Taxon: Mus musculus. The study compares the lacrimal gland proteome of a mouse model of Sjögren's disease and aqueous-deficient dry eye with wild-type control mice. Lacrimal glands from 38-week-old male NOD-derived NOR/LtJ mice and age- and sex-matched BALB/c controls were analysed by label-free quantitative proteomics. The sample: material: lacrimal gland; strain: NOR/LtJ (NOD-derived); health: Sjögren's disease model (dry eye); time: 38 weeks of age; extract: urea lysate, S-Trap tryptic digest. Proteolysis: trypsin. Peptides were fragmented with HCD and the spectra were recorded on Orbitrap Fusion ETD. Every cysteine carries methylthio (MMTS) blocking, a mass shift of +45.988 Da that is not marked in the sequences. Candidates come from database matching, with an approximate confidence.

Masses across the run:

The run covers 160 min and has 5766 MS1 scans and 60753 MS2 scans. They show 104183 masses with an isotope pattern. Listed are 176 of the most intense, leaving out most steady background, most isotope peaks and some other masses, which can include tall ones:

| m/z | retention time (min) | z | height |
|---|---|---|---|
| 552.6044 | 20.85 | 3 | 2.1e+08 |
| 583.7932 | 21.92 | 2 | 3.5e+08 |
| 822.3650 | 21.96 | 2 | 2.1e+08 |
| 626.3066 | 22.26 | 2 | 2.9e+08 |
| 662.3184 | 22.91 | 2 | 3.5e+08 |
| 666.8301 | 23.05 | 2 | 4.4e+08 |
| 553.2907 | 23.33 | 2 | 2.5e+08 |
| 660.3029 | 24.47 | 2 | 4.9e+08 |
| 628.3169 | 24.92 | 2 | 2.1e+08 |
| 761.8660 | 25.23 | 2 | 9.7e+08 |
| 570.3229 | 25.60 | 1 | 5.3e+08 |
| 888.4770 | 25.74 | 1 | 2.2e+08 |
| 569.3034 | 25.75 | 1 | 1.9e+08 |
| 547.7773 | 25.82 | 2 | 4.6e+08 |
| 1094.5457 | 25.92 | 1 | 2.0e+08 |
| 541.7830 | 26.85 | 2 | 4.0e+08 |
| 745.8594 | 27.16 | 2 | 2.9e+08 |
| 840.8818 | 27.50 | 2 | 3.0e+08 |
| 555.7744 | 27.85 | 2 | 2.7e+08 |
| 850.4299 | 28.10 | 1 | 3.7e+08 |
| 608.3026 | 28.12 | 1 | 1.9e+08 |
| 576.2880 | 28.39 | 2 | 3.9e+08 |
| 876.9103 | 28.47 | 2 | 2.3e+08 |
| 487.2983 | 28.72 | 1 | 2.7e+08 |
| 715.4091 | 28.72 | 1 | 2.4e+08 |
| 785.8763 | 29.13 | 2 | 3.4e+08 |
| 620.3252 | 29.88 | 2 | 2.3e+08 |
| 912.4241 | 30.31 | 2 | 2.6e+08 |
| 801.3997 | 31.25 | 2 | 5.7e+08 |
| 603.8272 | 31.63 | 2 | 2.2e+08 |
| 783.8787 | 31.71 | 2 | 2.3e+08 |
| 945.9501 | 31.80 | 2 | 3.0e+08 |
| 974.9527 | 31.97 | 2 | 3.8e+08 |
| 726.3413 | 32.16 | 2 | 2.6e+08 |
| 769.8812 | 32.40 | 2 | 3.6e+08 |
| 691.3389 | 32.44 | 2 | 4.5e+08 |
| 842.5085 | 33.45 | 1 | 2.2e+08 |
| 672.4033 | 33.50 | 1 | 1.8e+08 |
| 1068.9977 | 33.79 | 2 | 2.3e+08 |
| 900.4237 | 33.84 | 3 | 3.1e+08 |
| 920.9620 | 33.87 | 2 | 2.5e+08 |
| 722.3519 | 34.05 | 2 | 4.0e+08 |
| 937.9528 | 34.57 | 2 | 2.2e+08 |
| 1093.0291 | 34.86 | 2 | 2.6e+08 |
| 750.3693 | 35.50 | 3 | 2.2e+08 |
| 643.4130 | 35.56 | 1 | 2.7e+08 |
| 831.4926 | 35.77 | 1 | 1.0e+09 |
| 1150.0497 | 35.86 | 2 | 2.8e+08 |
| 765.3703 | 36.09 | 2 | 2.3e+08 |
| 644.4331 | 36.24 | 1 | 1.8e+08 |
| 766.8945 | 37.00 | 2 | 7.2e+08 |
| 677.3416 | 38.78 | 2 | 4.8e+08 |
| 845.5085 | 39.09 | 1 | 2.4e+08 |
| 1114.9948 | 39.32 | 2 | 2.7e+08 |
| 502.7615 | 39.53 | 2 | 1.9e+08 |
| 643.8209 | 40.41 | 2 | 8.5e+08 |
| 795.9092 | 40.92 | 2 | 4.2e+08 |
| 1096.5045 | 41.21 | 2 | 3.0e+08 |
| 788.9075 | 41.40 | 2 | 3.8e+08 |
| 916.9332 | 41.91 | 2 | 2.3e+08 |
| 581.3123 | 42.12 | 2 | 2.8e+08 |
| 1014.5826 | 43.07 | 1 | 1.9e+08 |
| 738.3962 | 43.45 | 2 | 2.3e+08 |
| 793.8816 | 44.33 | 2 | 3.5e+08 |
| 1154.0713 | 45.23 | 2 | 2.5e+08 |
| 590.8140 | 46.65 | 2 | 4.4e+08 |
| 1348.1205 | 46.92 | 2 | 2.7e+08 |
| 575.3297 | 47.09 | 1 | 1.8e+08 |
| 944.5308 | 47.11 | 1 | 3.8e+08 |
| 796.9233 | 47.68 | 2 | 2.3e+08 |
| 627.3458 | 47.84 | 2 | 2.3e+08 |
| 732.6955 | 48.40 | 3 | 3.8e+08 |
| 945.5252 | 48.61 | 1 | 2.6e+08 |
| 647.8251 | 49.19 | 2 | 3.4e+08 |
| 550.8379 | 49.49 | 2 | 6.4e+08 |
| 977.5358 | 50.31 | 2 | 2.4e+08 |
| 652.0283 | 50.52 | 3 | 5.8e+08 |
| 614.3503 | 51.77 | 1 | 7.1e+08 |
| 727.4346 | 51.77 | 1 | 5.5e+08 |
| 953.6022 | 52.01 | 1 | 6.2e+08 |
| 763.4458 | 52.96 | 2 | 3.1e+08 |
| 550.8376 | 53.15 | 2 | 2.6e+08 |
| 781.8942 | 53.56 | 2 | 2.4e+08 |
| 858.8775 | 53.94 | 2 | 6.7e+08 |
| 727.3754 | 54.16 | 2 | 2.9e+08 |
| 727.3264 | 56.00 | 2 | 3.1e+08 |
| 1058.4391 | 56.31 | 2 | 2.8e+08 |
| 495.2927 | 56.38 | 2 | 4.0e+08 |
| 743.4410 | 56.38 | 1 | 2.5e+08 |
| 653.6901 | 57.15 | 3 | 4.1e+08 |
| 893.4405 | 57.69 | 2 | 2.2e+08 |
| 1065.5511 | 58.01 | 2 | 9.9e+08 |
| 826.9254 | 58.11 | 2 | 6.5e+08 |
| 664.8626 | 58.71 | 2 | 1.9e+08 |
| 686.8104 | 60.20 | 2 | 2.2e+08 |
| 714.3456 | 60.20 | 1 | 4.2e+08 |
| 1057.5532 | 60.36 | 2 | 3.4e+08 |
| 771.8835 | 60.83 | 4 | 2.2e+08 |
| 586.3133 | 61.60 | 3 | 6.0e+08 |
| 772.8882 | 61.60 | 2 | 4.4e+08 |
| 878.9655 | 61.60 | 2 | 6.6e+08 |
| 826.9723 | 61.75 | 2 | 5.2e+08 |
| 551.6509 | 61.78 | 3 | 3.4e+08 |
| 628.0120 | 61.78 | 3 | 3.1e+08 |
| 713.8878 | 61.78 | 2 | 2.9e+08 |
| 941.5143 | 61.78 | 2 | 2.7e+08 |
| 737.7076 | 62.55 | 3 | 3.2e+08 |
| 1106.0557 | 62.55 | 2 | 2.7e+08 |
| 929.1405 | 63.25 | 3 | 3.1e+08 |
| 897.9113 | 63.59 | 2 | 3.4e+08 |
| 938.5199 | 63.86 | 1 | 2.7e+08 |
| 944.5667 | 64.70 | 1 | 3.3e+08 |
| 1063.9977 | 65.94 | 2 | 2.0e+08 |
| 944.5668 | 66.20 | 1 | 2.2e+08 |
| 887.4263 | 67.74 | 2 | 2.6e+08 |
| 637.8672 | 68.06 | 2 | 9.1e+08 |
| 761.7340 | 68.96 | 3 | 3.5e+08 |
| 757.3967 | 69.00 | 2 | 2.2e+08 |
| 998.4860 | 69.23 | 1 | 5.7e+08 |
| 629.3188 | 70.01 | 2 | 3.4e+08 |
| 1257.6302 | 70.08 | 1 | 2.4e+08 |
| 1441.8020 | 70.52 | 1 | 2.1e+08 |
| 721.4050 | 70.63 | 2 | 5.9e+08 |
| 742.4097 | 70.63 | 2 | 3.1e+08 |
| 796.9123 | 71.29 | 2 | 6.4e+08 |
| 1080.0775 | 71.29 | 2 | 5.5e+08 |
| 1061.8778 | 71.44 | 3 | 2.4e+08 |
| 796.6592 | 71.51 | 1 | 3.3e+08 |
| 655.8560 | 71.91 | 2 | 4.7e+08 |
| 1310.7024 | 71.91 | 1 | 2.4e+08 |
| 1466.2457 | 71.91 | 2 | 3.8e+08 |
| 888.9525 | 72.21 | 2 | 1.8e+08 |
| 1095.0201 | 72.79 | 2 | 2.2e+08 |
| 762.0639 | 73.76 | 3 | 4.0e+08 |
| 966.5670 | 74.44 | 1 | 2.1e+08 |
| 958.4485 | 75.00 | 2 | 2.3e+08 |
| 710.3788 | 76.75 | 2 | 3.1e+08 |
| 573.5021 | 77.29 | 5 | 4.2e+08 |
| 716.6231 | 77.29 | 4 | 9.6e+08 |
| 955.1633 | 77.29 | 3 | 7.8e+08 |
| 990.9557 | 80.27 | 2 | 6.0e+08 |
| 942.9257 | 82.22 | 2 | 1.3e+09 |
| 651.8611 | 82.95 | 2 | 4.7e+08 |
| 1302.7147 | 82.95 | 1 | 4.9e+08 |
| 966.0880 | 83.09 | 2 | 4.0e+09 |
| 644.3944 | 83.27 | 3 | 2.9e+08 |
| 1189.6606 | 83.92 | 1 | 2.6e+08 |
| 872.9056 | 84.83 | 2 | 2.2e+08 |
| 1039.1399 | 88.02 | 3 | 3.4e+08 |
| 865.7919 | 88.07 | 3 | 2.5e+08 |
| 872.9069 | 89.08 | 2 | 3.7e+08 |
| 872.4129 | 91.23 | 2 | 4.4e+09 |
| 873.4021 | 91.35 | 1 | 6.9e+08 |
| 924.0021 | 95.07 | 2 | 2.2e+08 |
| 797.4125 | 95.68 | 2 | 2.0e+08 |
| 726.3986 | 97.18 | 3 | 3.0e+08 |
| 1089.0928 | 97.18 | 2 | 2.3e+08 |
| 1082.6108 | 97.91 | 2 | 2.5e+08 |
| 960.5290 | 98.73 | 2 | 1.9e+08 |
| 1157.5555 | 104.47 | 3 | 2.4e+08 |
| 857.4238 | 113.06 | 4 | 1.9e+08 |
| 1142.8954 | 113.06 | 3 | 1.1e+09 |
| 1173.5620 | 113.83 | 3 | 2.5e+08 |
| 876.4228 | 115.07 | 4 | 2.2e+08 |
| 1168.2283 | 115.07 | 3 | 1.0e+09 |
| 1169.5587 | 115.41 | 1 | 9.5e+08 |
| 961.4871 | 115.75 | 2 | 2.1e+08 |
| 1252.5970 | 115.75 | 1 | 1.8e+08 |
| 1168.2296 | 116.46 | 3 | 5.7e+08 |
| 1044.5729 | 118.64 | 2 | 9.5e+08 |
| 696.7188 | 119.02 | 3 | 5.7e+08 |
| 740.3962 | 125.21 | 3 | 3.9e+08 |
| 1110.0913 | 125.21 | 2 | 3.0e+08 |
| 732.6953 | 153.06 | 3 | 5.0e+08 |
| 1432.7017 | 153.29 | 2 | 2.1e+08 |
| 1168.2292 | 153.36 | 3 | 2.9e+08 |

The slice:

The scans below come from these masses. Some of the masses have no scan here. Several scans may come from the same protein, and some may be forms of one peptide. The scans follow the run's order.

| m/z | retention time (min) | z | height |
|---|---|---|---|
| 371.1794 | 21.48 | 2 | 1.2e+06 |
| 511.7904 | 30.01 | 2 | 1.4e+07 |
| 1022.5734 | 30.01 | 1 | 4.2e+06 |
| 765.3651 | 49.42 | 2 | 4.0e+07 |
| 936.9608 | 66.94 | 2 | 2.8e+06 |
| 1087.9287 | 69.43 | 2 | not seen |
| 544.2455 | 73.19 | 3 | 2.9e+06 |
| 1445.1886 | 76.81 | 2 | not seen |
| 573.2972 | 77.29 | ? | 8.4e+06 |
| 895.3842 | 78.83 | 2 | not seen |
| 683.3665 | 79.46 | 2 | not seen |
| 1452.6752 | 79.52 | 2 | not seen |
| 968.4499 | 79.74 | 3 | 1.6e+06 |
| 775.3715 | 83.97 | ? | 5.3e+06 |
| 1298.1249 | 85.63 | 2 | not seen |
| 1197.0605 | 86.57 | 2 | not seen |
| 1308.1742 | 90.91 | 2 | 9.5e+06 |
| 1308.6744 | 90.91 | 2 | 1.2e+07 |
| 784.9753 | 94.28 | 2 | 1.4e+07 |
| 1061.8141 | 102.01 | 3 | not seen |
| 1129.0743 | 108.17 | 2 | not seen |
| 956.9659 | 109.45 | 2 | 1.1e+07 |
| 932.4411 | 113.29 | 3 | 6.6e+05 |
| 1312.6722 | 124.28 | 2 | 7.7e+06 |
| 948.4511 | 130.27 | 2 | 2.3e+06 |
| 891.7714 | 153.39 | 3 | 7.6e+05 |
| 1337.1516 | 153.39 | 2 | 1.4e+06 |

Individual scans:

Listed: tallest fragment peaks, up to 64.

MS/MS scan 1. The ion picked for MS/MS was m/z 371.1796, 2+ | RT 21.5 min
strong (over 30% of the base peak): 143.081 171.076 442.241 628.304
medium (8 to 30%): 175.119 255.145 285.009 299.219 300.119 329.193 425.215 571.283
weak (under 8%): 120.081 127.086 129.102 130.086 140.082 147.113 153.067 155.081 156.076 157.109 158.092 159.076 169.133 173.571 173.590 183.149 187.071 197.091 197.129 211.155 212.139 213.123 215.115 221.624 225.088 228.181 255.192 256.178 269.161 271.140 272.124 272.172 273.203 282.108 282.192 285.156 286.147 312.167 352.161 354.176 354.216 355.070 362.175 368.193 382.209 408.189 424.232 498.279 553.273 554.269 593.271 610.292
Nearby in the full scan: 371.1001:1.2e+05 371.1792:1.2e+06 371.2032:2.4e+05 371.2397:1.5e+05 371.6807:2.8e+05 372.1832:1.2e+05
Annotated peaks: 175.119 (y1+), 272.172 (y2+), 329.193 (y3+), 187.071 (b2+), 157.109 (y1-H2O+), 158.092 (y1-NH3+), 255.145 (y2-NH3+), 312.167 (y3-NH3+), 159.076 (a2+), 362.175 (p-H2O++)
Possible peptides:
* EGEPGPR (speculative, 35%)
From: Collagen alpha-2(IX) chain (Col9a2, Q07643), if the peptide is right

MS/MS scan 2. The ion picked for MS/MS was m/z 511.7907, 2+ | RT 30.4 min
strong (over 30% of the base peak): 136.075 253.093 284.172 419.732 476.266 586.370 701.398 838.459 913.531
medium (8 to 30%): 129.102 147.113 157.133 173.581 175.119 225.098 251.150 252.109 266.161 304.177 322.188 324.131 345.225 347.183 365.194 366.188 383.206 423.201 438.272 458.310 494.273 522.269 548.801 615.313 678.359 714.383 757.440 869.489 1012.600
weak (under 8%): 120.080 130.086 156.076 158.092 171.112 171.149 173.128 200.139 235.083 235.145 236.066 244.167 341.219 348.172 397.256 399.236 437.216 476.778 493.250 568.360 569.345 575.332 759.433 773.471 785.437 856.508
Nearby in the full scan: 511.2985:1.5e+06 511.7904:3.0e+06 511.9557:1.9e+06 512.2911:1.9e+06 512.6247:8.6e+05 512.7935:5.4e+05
Annotated peaks: 175.119 (y1+), 345.225 (y3+), 458.310 (y4+), 586.370 (y5+), 701.398 (y6+), 838.459 (y7+), 419.732 (y7++), 322.188 (b3+), 437.216 (b4+), 678.359 (b6+), 158.092 (y1-NH3+), 569.345 (y5-NH3+), 304.177 (b3-H2O+), 157.133 (a2+)
Possible peptides:
* ALHDQLGLR (firm, 99%)
From: Long-chain fatty acid transport protein 2 (Slc27a2, O35488)
Probably mixed in: DHAVVVGVYRPPPK, charge 3, m/z 511.96; its peaks: 147.113 (y1+), 244.167 (y2+), 253.093 (b2+), 324.131 (b3+), 341.219 (y3+), 423.201 (b4+), 438.272 (y4+), 522.269 (b5+), 757.440 (y6+), 856.508 (y7+), 913.531 (y8+), 1012.600 (y9+)

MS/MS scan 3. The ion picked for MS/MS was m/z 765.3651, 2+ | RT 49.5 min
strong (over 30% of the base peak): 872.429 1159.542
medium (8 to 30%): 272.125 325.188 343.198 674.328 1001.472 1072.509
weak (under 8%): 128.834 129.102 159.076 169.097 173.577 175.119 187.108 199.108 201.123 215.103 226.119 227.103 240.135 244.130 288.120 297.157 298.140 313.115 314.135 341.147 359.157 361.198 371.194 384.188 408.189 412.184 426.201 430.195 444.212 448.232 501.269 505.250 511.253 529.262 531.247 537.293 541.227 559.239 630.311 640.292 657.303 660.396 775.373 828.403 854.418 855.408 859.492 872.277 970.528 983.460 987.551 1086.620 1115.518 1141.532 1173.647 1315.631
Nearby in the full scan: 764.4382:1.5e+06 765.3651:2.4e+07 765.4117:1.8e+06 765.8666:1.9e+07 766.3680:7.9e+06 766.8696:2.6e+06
Annotated peaks: 175.119 (y1+), 361.198 (y2+), 448.232 (y3+), 674.328 (y5+), 775.373 (y6+), 872.429 (y7+), 1001.472 (y8+), 1072.509 (y9+), 1159.542 (y10+), 1315.631 (y12+), 215.103 (b2+), 272.125 (b3+), 371.194 (b4+), 529.262 (b6+), 657.303 (y5-NH3+), 854.418 (y7-H2O+), 855.408 (y7-NH3+), 983.460 (y8-H2O+), 1141.532 (y10-H2O+), 511.253 (b6-H2O+), 640.292 (b7-H2O+), 187.108 (a2+), 244.130 (a3+), 343.198 (a4+), 501.269 (a6+), 159.076 (internal SA), 199.108 (internal PT), 227.103 (internal EP), 288.120 (internal SAE), 298.140 (internal AEP), 314.135 (internal PES), 359.157 (internal DGVS)
Possible peptides:
* VDGVSAEPTPESWR (firm, 99%)
From: Long-chain fatty acid transport protein 2 (Slc27a2, O35488)

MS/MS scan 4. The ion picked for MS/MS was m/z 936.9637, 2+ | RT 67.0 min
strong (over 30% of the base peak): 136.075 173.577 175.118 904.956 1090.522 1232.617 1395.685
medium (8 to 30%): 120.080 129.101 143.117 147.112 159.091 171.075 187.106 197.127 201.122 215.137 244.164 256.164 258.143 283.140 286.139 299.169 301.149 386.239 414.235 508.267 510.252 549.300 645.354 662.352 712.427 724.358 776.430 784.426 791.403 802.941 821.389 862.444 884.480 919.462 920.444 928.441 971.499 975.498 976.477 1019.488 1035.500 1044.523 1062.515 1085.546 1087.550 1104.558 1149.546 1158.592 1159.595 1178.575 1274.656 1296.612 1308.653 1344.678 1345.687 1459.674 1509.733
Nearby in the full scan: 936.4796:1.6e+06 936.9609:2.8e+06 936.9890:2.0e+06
Annotated peaks: 175.118 (y1+), 776.430 (y6+), 1035.500 (y9+), 1149.546 (y10+), 1296.612 (y11+), 1459.674 (y12+), 301.149 (b3+), 414.235 (b4+), 724.358 (b6+), 712.427 (y6-CH4SO+), 884.480 (y8-CH4SO+), 1085.546 (y10-CH4SO+), 1232.617 (y11-CH4SO+), 1395.685 (y12-CH4SO+), 283.140 (b3-H2O+), 821.389 (b7-NH3+), 386.239 (a4+), 904.956 (p-CH4SO++), 928.441 (p-NH3++), 286.139 (internal GDI), 120.080 (Imm-F), 136.075 (Imm-Y)
Possible peptides:
* KGDIYFNSGDLLM[Oxidation]IDR (good, 90%)
From: Long-chain fatty acid transport protein 2 (Slc27a2, O35488)

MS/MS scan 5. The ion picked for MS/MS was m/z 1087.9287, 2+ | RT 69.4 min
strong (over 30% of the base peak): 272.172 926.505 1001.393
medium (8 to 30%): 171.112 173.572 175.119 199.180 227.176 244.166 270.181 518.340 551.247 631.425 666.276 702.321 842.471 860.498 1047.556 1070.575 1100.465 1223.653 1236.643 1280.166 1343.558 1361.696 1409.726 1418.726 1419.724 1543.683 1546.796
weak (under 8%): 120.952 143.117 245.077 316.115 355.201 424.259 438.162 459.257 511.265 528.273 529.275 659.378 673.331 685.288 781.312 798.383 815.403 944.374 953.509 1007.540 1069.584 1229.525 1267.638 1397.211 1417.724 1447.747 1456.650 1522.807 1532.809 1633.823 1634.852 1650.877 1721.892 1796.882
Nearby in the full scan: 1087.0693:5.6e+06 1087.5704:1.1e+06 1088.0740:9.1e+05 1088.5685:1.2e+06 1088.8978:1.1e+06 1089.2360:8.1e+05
Annotated peaks: 175.119 (y1+), 438.162 (y4+), 551.247 (y5+), 666.276 (y6+), 781.312 (y7+), 944.374 (y8+), 1001.393 (y9+), 1100.465 (y10+), 1229.525 (y11+), 1343.558 (y12+), 1456.650 (y13+), 1543.683 (y14+), 245.077 (b2+)
Possible peptides:
* EDEEESLNEVGYDDIGGCR (firm, 99%)
From: Transitional endoplasmic reticulum ATPase (Vcp, Q01853)

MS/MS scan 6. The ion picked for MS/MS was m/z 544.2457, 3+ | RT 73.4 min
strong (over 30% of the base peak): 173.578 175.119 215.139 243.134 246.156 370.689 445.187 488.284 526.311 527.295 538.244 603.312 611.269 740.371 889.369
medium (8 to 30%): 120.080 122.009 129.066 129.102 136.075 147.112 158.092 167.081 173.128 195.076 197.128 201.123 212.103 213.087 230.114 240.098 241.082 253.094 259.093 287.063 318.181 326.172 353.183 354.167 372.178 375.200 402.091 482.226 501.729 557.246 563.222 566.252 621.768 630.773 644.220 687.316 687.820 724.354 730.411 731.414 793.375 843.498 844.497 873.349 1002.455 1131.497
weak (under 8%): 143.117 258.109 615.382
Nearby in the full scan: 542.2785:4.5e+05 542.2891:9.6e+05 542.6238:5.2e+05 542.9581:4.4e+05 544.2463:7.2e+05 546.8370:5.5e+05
Annotated peaks: 175.119 (y1+), 246.156 (y2+), 375.200 (y3+), 488.284 (y4+), 603.312 (y5+), 740.371 (y6+), 370.689 (y6++), 889.369 (y7+), 445.187 (y7++), 1002.455 (y8+), 501.729 (y8++), 1131.497 (y9+), 566.252 (y9++), 630.773 (y10++), 687.316 (y11++), 258.109 (b2+), 158.092 (y1-NH3+), 557.246 (y9-H2O++), 621.768 (y10-H2O++), 240.098 (b2-H2O+), 241.082 (b2-NH3+), 353.183 (b3-H2O+), 354.167 (b3-NH3+), 482.226 (b4-H2O+), 611.269 (b5-H2O+), 724.354 (b6-H2O+), 873.349 (b7-H2O+), 563.222 (b9-H2O++), 230.114 (a2+), 538.244 (p-H2O+++), 215.139 (internal EL-CO), 243.134 (internal EL), 253.094 (internal HD), 259.093 (internal EE), 287.063 (internal CH), 372.178 (internal ELE), 402.091 (internal CHD), 687.820 (y11++ isotope)
Possible peptides:
* QELEEICHDLEAR (firm, 99%)
From: Myosin-9 (Myh9, Q8VDD5)

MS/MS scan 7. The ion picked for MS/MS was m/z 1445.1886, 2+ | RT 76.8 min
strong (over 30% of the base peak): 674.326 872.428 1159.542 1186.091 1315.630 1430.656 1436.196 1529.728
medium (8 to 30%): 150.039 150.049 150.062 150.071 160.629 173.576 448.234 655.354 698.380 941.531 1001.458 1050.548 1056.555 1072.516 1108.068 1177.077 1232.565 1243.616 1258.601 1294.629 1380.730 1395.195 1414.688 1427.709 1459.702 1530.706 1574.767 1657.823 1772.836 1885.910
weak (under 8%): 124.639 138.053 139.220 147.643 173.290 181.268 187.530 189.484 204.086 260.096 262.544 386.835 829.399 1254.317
Compared with scan 3, the neutral mass is about 1359.65 Da heavier. Shared peaks include scan 3's y3+, y5+, y7+, y8+, y9+, y10+ and y12+. Moved by the same mass: scan 3's b2+ to 1574.767 (b15+ here).
Annotated peaks: 448.234 (y3+), 674.326 (y5+), 872.428 (y7+), 1001.458 (y8+), 1072.516 (y9+), 1159.542 (y10+), 1258.601 (y11+), 1315.630 (y12+), 1430.656 (y13+), 1529.728 (y14+), 1657.823 (y15+), 829.399 (y15++), 1772.836 (y16+), 1885.910 (y17+), 1050.548 (y19++), 1108.068 (y20++), 1186.091 (y22++), 1243.616 (y23++), 1232.565 (b12+), 1459.702 (b14+), 1574.767 (b15+), 1177.077 (y22-H2O++), 1436.196 (p-H2O++)
Possible peptides:
* TSNTN[Deamidated]GVDTILDKVDGVSAEPTPESWR (good, 95%)
From: Long-chain fatty acid transport protein 2 (Slc27a2, O35488)

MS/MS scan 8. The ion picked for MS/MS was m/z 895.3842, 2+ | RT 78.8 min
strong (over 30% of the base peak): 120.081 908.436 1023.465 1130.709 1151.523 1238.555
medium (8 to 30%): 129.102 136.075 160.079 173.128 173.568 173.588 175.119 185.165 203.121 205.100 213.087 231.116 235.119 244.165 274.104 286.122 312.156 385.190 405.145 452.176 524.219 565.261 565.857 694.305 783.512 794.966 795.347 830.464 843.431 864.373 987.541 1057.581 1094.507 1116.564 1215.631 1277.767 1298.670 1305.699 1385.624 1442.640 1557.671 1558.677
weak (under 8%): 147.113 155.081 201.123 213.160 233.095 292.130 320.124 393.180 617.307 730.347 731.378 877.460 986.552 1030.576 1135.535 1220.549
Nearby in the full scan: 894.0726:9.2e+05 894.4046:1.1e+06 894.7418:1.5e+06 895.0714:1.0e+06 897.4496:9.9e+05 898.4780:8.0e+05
Annotated peaks: 175.119 (y1+), 452.176 (y3+), 565.261 (y4+), 694.305 (y5+), 795.347 (y6+), 908.436 (y7+), 1023.465 (y8+), 1094.507 (y9+), 1151.523 (y10+), 1238.555 (y11+), 1385.624 (y12+), 1442.640 (y13+), 1557.671 (y14+), 233.095 (b2+), 405.145 (b4+), 1220.549 (y11-H2O+), 205.100 (a2+), 274.104 (internal TN[Deamidated]G), 292.130 (internal GFS), 320.124 (internal N[Deamidated]GF), 120.081 (Imm-F), 1558.677 (y14+ isotope)
Possible peptides:
* MTN[Deamidated]GFSGADLTEICQR (firm, 99%)
From: Transitional endoplasmic reticulum ATPase (Vcp, Q01853)

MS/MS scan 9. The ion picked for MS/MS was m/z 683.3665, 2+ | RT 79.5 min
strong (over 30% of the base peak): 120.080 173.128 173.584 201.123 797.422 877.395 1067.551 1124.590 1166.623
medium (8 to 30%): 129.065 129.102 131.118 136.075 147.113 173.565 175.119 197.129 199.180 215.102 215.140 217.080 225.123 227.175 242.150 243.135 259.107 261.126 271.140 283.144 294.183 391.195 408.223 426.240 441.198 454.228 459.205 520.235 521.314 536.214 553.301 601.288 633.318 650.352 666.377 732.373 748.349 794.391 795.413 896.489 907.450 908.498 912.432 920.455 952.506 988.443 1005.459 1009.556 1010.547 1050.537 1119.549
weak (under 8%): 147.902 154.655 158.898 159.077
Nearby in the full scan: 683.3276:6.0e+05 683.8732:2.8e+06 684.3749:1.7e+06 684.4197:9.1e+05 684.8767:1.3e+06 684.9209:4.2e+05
Annotated peaks: 147.113 (y1+), 294.183 (y2+), 553.301 (y5+), 666.377 (y6+), 795.413 (y7+), 908.498 (y8+), 1009.556 (y9+), 1124.590 (y10+), 242.150 (b2+), 129.102 (y1-H2O+), 225.123 (b2-NH3+), 441.198 (b4-NH3+), 896.489 (b8-H2O+), 120.080 (Imm-F)
Possible peptides:
* IQDTIEITGTFK (firm, 99%)
From: Long-chain fatty acid transport protein 2 (Slc27a2, O35488)

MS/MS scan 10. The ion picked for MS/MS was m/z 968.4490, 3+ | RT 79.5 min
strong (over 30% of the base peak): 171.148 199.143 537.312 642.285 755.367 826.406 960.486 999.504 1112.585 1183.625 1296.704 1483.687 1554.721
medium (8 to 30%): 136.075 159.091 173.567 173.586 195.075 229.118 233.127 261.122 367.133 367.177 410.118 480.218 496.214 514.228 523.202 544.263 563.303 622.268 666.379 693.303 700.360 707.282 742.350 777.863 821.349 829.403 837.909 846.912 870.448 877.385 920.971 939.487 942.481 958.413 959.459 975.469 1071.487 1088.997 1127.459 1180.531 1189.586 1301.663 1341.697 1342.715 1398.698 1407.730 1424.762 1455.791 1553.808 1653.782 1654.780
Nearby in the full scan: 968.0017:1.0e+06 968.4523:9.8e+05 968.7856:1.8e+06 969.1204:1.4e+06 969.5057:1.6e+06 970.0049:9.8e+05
Annotated peaks: 821.349 (y7+), 958.413 (y8+), 1071.487 (y9+), 1483.687 (y13+), 742.350 (y13++), 1554.721 (y14+), 777.863 (y14++), 1653.782 (y15+), 1180.531 (y21++), 199.143 (b2+), 544.263 (b5+), 171.148 (a2+), 410.118 (internal PYC), 523.202 (internal PYCI), 622.268 (internal PYCIV), 693.303 (internal PYCIVA), 707.282 (internal PSPYCI), 136.075 (Imm-Y), 1654.780 (y15+ isotope)
Possible peptides:
* VVETDPSPYCIVAPDTVIHCEGEPIK (good, 90%)
From: Transitional endoplasmic reticulum ATPase (Vcp, Q01853)

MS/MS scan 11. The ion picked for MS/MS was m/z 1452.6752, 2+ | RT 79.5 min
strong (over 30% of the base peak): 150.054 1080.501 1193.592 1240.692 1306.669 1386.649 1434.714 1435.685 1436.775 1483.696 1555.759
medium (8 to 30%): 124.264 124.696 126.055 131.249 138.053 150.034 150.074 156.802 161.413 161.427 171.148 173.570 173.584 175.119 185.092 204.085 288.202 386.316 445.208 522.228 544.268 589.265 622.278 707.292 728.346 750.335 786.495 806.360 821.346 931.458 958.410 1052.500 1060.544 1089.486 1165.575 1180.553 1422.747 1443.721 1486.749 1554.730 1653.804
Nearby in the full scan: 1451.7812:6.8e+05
Annotated peaks: 821.346 (y7+), 958.410 (y8+), 1386.649 (y12+), 1483.696 (y13+), 1554.730 (y14+), 1653.804 (y15+), 1180.553 (y21++), 544.268 (b5+), 728.346 (b7+), 171.148 (a2+), 445.208 (internal PSPY), 622.278 (internal PYCIV), 707.292 (internal PSPYCI)
Possible peptides:
* VVETDPSPYCIVAPDTVIHCEGEPIK at M+1 (good, 90%)
From: Transitional endoplasmic reticulum ATPase (Vcp, Q01853)

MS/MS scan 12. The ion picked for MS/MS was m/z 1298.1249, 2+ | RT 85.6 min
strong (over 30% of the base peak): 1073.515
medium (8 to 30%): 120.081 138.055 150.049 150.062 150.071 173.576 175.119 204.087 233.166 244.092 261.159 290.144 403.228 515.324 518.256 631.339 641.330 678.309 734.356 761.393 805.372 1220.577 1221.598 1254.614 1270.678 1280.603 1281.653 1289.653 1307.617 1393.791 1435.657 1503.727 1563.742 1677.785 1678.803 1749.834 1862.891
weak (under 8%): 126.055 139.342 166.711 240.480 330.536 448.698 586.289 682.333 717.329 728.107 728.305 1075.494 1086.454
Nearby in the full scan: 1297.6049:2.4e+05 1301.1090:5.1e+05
Annotated peaks: 175.119 (y1+), 290.144 (y2+), 403.228 (y3+), 518.256 (y4+), 631.339 (y5+), 1073.515 (y9+), 1220.577 (y10+), 1307.617 (y11+), 1435.657 (y12+), 1563.742 (y13+), 1677.785 (y14+), 261.159 (b2+), 734.356 (b6+), 586.289 (b5-NH3+), 717.329 (b6-NH3+), 233.166 (a2+), 244.092 (internal EN), 120.081 (Imm-F)
Possible peptides:
* FLVENMLANQQSFPSEEIDLDR (firm, 99%)
From: Ras-related protein Rab-32 (Rab32, Q9CZE3)

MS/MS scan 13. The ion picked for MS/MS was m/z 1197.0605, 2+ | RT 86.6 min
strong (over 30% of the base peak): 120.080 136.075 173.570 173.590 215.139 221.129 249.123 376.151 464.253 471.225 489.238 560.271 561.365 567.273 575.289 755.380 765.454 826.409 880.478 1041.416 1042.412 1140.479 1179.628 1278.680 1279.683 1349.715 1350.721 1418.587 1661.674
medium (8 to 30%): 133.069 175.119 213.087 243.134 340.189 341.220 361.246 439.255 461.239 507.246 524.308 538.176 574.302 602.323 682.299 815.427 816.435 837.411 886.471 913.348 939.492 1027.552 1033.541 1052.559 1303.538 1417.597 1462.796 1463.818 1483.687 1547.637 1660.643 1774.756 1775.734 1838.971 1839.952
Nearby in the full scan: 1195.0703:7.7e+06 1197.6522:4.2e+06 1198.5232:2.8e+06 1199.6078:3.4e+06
Annotated peaks: 464.253 (y4+), 755.380 (y6+), 826.409 (y7+), 939.492 (y8+), 1052.559 (y9+), 1278.680 (y11+), 1349.715 (y12+), 1462.796 (y13+), 249.123 (b2+), 575.289 (y5-NH3+), 538.176 (b5-H2O+), 221.129 (a2+), 340.189 (internal PEI), 376.151 (internal PDY), 489.238 (internal PDYI), 524.308 (internal PEIIA), 560.271 (internal PDYIA), 120.080 (Imm-F), 136.075 (Imm-Y), 1279.683 (y11+ isotope), 1350.721 (y12+ isotope)
Possible peptides:
* TFCGTPDYIAPEIIAYQPYGK (good, 90%)
From: Protein kinase C alpha type (Prkca, P20444) (or a close relative)

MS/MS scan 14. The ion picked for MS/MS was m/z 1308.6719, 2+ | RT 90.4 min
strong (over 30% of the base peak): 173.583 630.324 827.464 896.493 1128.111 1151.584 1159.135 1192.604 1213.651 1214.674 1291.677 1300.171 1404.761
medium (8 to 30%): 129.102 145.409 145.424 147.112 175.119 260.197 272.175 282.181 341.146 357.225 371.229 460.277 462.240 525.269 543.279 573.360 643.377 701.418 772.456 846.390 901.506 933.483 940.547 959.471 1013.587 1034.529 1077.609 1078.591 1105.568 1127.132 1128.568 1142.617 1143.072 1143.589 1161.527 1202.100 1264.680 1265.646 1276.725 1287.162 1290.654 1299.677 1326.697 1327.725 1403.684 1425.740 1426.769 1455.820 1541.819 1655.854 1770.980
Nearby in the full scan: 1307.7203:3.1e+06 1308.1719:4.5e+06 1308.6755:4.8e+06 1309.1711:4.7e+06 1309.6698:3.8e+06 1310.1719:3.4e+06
Annotated peaks: 147.112 (y1+), 260.197 (y2+), 460.277 (y4+), 573.360 (y5+), 701.418 (y6+), 772.456 (y7+), 901.506 (y8+), 1214.674 (y11+), 1455.820 (y13+), 371.229 (b3+), 543.279 (b5+), 846.390 (b8+), 959.471 (b9+), 1161.527 (b11+), 129.102 (y1-H2O+), 525.269 (b5-H2O+), 1299.677 (p-H2O++), 1300.171 (p-NH3++)
Possible peptides:
* KLEGDSTDLSDQIAELQ[Deamidated]AQIAELK (good, 85%)
* KLEGDSTDLSDQIAELQAQIAELK at M+1 (speculative, 10%)
From: Myosin-9 (Myh9, Q8VDD5)

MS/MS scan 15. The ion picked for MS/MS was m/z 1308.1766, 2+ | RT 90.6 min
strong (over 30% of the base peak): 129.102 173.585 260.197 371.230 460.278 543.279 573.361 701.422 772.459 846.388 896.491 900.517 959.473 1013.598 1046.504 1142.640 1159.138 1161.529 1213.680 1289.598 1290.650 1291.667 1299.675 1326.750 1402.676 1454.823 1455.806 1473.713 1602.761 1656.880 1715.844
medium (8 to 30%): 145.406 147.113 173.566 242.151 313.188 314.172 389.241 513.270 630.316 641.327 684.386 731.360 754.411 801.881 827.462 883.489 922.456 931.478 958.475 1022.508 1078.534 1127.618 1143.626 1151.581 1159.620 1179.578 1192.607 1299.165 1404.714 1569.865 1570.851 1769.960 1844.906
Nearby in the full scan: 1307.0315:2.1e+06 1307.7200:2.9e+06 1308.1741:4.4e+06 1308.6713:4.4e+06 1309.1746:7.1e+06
Relative to scan 14, the neutral mass is about 0.99 Da lighter. The peaks in common include that scan's b9+, b11+, y1+, y2+, y4+, y5+, y6+ and y7+. Shifted by that mass: that scan's y8+ to 900.517, y11+ to 1213.680, y13+ to 1454.823.
Annotated peaks: 147.113 (y1+), 260.197 (y2+), 389.241 (y3+), 460.278 (y4+), 573.361 (y5+), 701.422 (y6+), 772.459 (y7+), 900.517 (y8+), 1013.598 (y9+), 1142.640 (y10+), 1213.680 (y11+), 1326.750 (y12+), 1454.823 (y13+), 1569.865 (y14+), 1656.880 (y15+), 1769.960 (y16+), 371.230 (b3+), 543.279 (b5+), 630.316 (b6+), 731.360 (b7+), 846.388 (b8+), 959.473 (b9+), 1046.504 (b10+), 1161.529 (b11+), 1289.598 (b12+), 1402.676 (b13+), 1473.713 (b14+), 1602.761 (b15+), 801.881 (b15++), 1715.844 (b16+), 922.456 (b17++), 1078.534 (b20++), 129.102 (y1-H2O+), 684.386 (y6-NH3+), 883.489 (y8-NH3+), 931.478 (a9+), 1299.165 (p-H2O++), 1299.675 (p-NH3++), 242.151 (internal QI), 313.188 (internal QIA), 314.172 (internal IAE)
Possible peptides:
* KLEGDSTDLSDQIAELQAQIAELK (firm, 99%)
From: Myosin-9 (Myh9, Q8VDD5)

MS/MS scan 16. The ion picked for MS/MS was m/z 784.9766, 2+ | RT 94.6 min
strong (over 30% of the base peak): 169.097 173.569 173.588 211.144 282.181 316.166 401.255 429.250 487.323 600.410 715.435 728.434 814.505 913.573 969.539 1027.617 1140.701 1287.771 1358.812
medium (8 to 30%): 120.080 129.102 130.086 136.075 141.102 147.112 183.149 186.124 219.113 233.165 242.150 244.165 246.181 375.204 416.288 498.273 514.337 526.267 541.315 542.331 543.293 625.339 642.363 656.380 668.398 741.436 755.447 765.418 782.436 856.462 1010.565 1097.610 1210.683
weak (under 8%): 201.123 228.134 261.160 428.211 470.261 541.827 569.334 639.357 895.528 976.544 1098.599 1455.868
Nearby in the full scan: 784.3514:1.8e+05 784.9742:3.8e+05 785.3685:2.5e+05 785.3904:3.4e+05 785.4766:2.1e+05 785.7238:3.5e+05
Annotated peaks: 147.112 (y1+), 246.181 (y2+), 416.288 (y4+), 487.323 (y5+), 600.410 (y6+), 715.435 (y7+), 814.505 (y8+), 913.573 (y9+), 1027.617 (y10+), 1140.701 (y11+), 1287.771 (y12+), 1358.812 (y13+), 1455.868 (y14+), 728.434 (y14++), 211.144 (b2+), 282.181 (b3+), 429.250 (b4+), 542.331 (b5+), 656.380 (b6+), 755.447 (b7+), 969.539 (b9+), 1210.683 (b12+), 129.102 (y1-H2O+), 130.086 (y1-NH3+), 639.357 (b6-NH3+), 183.149 (a2+), 401.255 (a4+), 514.337 (a5+), 141.102 (internal PA-CO), 169.097 (internal PA), 219.113 (internal AF), 228.134 (internal LN), 233.165 (internal FL-CO), 242.150 (internal IAG), 261.160 (internal FL), 316.166 (internal PAF), 375.204 (internal FLN), 543.293 (internal PAFLN), 642.363 (internal PAFLNV), 120.080 (Imm-F)
Possible peptides:
* IPAFLNVVDIAGLVK (firm, 99%)
From: Obg-like ATPase 1 (Ola1, Q9CZ30)

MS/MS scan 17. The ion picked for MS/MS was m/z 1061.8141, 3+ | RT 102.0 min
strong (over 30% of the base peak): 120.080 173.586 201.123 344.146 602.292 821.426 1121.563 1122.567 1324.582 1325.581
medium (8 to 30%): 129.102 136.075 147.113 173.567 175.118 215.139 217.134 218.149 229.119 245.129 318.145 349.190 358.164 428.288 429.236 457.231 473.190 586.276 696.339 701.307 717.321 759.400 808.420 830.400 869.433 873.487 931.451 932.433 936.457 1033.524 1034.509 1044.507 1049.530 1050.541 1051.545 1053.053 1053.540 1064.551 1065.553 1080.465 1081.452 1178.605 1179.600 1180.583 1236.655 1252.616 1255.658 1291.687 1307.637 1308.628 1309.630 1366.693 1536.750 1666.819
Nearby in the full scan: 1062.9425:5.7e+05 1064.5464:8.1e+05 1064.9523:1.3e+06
Annotated peaks: 175.118 (y1+), 602.292 (y5+), 717.321 (y6+), 830.400 (y7+), 931.451 (y8+), 1080.465 (y9+), 1324.582 (y11+), 696.339 (b6+), 245.129 (y2-NH3+), 457.231 (y8-H2O++), 318.145 (b3-H2O+), 120.080 (Imm-F), 1325.581 (y11+ isotope)
Possible peptides:
* STFFNVLTNSQASAENFPFCTIDPNESR at M+1 (good, 85%)
From: Obg-like ATPase 1 (Ola1, Q9CZ30)

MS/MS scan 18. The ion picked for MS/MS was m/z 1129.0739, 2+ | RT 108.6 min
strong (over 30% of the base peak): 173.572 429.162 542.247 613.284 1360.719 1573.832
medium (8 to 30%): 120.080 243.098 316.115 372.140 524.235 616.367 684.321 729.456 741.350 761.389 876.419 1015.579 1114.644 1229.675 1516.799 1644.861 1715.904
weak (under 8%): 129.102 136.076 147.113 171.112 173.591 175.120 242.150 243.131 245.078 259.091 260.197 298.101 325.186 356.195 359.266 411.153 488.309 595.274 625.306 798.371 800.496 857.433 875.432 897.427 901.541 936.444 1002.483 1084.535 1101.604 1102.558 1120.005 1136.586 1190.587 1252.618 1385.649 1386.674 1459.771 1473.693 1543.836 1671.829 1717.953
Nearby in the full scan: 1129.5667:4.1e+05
Annotated peaks: 147.113 (y1+), 260.197 (y2+), 359.266 (y3+), 488.309 (y4+), 616.367 (y5+), 729.456 (y6+), 800.496 (y7+), 901.541 (y8+), 1015.579 (y9+), 1114.644 (y10+), 1229.675 (y11+), 1360.719 (y12+), 1459.771 (y13+), 1516.799 (y14+), 1573.832 (y15+), 1644.861 (y16+), 1715.904 (y17+), 243.098 (b2+), 372.140 (b3+), 429.162 (b4+), 542.247 (b5+), 613.284 (b6+), 684.321 (b7+), 798.371 (b9+), 897.427 (b10+), 129.102 (y1-H2O+), 411.153 (b4-H2O+), 524.235 (b5-H2O+), 595.274 (b6-H2O+), 171.112 (internal GI), 242.150 (internal LQ), 259.091 (internal EE), 316.115 (internal EEG)
Possible peptides:
* [Acetyl]-AEEGIAAGGVMDVNTALQEVLK (firm, 99%)
From: Small ribosomal subunit protein eS12 (Rps12, P63323)

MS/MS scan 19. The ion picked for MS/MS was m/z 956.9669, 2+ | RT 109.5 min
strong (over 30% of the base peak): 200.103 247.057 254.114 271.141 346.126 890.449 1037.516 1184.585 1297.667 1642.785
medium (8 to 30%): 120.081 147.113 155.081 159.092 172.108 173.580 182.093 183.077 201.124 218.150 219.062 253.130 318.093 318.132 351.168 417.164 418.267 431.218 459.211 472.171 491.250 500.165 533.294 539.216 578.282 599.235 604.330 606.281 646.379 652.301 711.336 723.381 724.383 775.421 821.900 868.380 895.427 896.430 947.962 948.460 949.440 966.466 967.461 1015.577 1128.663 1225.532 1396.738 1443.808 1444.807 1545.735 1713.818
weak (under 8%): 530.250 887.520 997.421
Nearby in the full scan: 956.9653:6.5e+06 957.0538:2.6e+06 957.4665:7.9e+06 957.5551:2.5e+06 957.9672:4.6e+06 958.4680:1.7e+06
Annotated peaks: 147.113 (y1+), 218.150 (y2+), 418.267 (y4+), 533.294 (y5+), 646.379 (y6+), 775.421 (y7+), 890.449 (y8+), 1037.516 (y9+), 1184.585 (y10+), 1297.667 (y11+), 1396.738 (y12+), 1545.735 (y13+), 1642.785 (y14+), 821.900 (y14++), 1713.818 (y15+), 200.103 (b2+), 271.141 (b3+), 201.124 (y2-NH3+), 182.093 (b2-H2O+), 183.077 (b2-NH3+), 253.130 (b3-H2O+), 254.114 (b3-NH3+), 351.168 (b4-NH3+), 500.165 (b5-NH3+), 599.235 (b6-NH3+), 711.336 (b7-H2O+), 172.108 (a2+), 947.962 (p-H2O++), 219.062 (internal PC-CO), 247.057 (internal PC), 318.093 (internal APC), 346.126 (internal PCV), 417.164 (internal APCV), 459.211 (internal PCVL), 539.216 (internal FFDE), 606.281 (internal PCVLF), 120.081 (Imm-F), 948.460 (p-H2O++ isotope)
Possible peptides:
* QAAPCVLFFDELDSIAK (firm, 99%)
From: Transitional endoplasmic reticulum ATPase (Vcp, Q01853)

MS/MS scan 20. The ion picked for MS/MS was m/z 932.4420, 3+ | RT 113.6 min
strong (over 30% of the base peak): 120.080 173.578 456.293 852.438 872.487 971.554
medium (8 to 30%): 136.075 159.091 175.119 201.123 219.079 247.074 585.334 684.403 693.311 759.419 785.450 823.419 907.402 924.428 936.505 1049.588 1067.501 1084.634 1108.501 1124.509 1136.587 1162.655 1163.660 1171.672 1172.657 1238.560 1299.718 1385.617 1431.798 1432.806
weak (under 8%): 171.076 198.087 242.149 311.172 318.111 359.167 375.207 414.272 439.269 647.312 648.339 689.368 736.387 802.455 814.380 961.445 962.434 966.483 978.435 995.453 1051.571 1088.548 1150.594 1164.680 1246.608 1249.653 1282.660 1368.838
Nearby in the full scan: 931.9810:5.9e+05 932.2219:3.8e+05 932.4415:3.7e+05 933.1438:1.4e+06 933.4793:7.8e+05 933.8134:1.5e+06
Annotated peaks: 175.119 (y1+), 648.339 (y5+), 852.438 (y7+), 1136.587 (y10+), 961.445 (b8+), 1108.501 (b9+), 814.380 (b7-H2O+), 907.402 (b16-NH3++), 120.080 (Imm-F), 136.075 (Imm-Y)
Possible peptides:
* FGDIHVYEFYASTEGNIGFVNYPR (good, 90%)
From: Long-chain fatty acid transport protein 2 (Slc27a2, O35488)
Probably mixed in: VFQSNANYAENFIQSIVSTVEPALR, charge 3, m/z 933.15; its peaks: 456.293 (y4+), 585.334 (y5+), 647.312 (b6+), 684.403 (y6+), 785.450 (y7+), 872.487 (y8+), 971.554 (y9+), 995.453 (b9+), 1084.634 (y10+), 1171.672 (y11+), 1385.617 (b12+)

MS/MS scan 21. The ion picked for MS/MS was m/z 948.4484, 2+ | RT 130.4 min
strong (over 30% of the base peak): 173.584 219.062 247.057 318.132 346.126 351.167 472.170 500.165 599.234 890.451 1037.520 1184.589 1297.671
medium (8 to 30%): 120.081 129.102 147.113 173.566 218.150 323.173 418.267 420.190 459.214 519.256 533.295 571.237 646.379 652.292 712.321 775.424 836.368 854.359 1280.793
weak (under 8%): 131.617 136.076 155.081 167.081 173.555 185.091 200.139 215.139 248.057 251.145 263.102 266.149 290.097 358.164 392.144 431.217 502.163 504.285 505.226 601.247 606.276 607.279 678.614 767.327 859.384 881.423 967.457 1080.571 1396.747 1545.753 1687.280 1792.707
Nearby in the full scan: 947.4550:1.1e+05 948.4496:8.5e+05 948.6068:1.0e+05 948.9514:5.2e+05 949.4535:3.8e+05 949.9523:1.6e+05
Compared with scan 19, this peptide measures about 17.04 Da lighter. Shared peaks include scan 19's y6+, y7+, y8+, y9+, y10+, y11+, y12+ and y13+.
Annotated peaks: 147.113 (y1+), 218.150 (y2+), 418.267 (y4+), 533.295 (y5+), 646.379 (y6+), 775.424 (y7+), 890.451 (y8+), 1037.520 (y9+), 519.256 (y9++), 1184.589 (y10+), 1297.671 (y11+), 1396.747 (y12+), 1545.753 (y13+), 351.167 (b4+), 500.165 (b5+), 599.234 (b6+), 712.321 (b7+), 859.384 (b8+), 129.102 (y1-H2O+), 200.139 (y2-H2O+), 155.081 (a2+), 323.173 (a4+), 472.170 (a5+), 571.237 (a6+), 219.062 (internal PC-CO), 247.057 (internal PC), 263.102 (internal FD), 346.126 (internal PCV), 358.164 (internal DEL), 392.144 (internal FDE), 459.214 (internal PCVL), 606.276 (internal PCVLF), 120.081 (Imm-F)
Possible peptides:
* [Gln->pyro-Glu]-QAAPCVLFFDELDSIAK (firm, 98%)
From: Transitional endoplasmic reticulum ATPase (Vcp, Q01853)

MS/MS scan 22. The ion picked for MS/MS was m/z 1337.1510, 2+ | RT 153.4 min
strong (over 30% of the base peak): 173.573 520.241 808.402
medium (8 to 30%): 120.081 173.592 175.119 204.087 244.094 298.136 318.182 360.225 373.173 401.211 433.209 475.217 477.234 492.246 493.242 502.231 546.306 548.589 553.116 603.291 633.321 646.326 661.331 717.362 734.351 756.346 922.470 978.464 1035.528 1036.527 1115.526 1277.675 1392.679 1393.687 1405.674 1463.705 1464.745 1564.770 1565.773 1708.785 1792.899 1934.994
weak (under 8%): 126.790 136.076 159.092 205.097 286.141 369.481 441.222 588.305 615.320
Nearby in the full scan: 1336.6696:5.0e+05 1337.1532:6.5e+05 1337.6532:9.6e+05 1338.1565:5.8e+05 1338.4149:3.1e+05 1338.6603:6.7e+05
Annotated peaks: 360.225 (y3+), 546.306 (y4+), 661.331 (y5+), 808.402 (y6+), 1035.528 (y8+), 1392.679 (y11+), 1564.770 (y13+), 1792.899 (y15+), 373.173 (b4+), 520.241 (b5+), 633.321 (b6+), 502.231 (b5-H2O+), 615.320 (b6-H2O+), 978.464 (b9-H2O+), 492.246 (a5+), 205.097 (internal GF), 244.094 (internal EN), 286.141 (internal DLG), 318.182 (internal LGF), 433.209 (internal DLGF), 477.234 (internal ITFD), 120.081 (Imm-F), 159.092 (Imm-W), 1036.527 (y8+ isotope), 1393.687 (y11+ isotope), 1565.773 (y13+ isotope)
Possible peptides:
* SDLGFITFDITADLENIFDWNVK (good, 90%)
From: Signal peptidase complex subunit 3 (Spcs3, Q6ZWQ7)

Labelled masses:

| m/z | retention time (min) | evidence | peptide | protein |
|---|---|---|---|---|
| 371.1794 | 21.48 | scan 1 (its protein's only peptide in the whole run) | EGEPGPR (only a guess) | Col9a2, if the peptide is right (rests on one peptide) |
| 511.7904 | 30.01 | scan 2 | ALHDQLGLR | Slc27a2 |
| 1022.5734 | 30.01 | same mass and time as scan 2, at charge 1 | ALHDQLGLR | Slc27a2 |
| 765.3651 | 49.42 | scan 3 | VDGVSAEPTPESWR | Slc27a2 |
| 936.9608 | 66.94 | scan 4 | KGDIYFNSGDLLM[Oxidation]IDR | Slc27a2 |
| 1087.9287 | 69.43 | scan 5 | EDEEESLNEVGYDDIGGCR | Vcp |
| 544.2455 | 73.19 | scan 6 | QELEEICHDLEAR | Myh9 |
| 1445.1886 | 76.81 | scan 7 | TSNTN[Deamidated]GVDTILDKVDGVSAEPTPESWR | Slc27a2 |
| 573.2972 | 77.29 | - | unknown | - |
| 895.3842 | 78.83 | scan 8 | MTN[Deamidated]GFSGADLTEICQR | Vcp |
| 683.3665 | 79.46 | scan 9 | IQDTIEITGTFK | Slc27a2 |
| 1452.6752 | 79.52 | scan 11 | VVETDPSPYCIVAPDTVIHCEGEPIK at M+1 | Vcp |
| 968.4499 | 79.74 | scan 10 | VVETDPSPYCIVAPDTVIHCEGEPIK | Vcp |
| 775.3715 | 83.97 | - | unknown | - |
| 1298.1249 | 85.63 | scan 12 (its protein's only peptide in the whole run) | FLVENMLANQQSFPSEEIDLDR | Rab32 (rests on one peptide) |
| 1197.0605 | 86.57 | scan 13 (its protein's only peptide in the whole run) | TFCGTPDYIAPEIIAYQPYGK | Prkca (or a close relative) (rests on one peptide) |
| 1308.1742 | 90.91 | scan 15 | KLEGDSTDLSDQIAELQAQIAELK | Myh9 |
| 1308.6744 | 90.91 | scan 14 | KLEGDSTDLSDQIAELQ[Deamidated]AQIAELK | Myh9 |
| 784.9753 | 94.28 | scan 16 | IPAFLNVVDIAGLVK | Ola1 |
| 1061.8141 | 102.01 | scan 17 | STFFNVLTNSQASAENFPFCTIDPNESR at M+1 | Ola1 |
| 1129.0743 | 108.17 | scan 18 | [Acetyl]-AEEGIAAGGVMDVNTALQEVLK | Rps12 |
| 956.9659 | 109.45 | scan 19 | QAAPCVLFFDELDSIAK | Vcp |
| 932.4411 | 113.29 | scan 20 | FGDIHVYEFYASTEGNIGFVNYPR | Slc27a2 |
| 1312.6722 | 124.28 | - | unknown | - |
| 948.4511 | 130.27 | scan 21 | [Gln->pyro-Glu]-QAAPCVLFFDELDSIAK | Vcp |
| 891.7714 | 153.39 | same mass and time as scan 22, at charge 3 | SDLGFITFDITADLENIFDWNVK | Spcs3 |
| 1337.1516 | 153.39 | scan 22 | SDLGFITFDITADLENIFDWNVK | Spcs3 |

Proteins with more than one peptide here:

- Scans 2, 3, 4, 7, 9 and 20: 6 peptides of Long-chain fatty acid transport protein 2 (Slc27a2, O35488). These scans cover residues 94-102, 185-211, 353-376, 456-471 and 561-572 of its 620 residues.
- Scans 5, 8, 10, 11, 19 and 21: 4 peptides of Transitional endoplasmic reticulum ATPase (Vcp, Q01853). These scans cover residues 165-190, 192-210, 568-584 and 678-693 of its 806 residues.
- Scans 6, 14 and 15: 2 peptides of Myosin-9 (Myh9, Q8VDD5). These scans cover residues 911-923 and 1052-1075 of its 1960 residues.
- Scans 16 and 17: 2 peptides of Obg-like ATPase 1 (Ola1, Q9CZ30). These scans cover residues 36-63 and 84-98 of its 396 residues.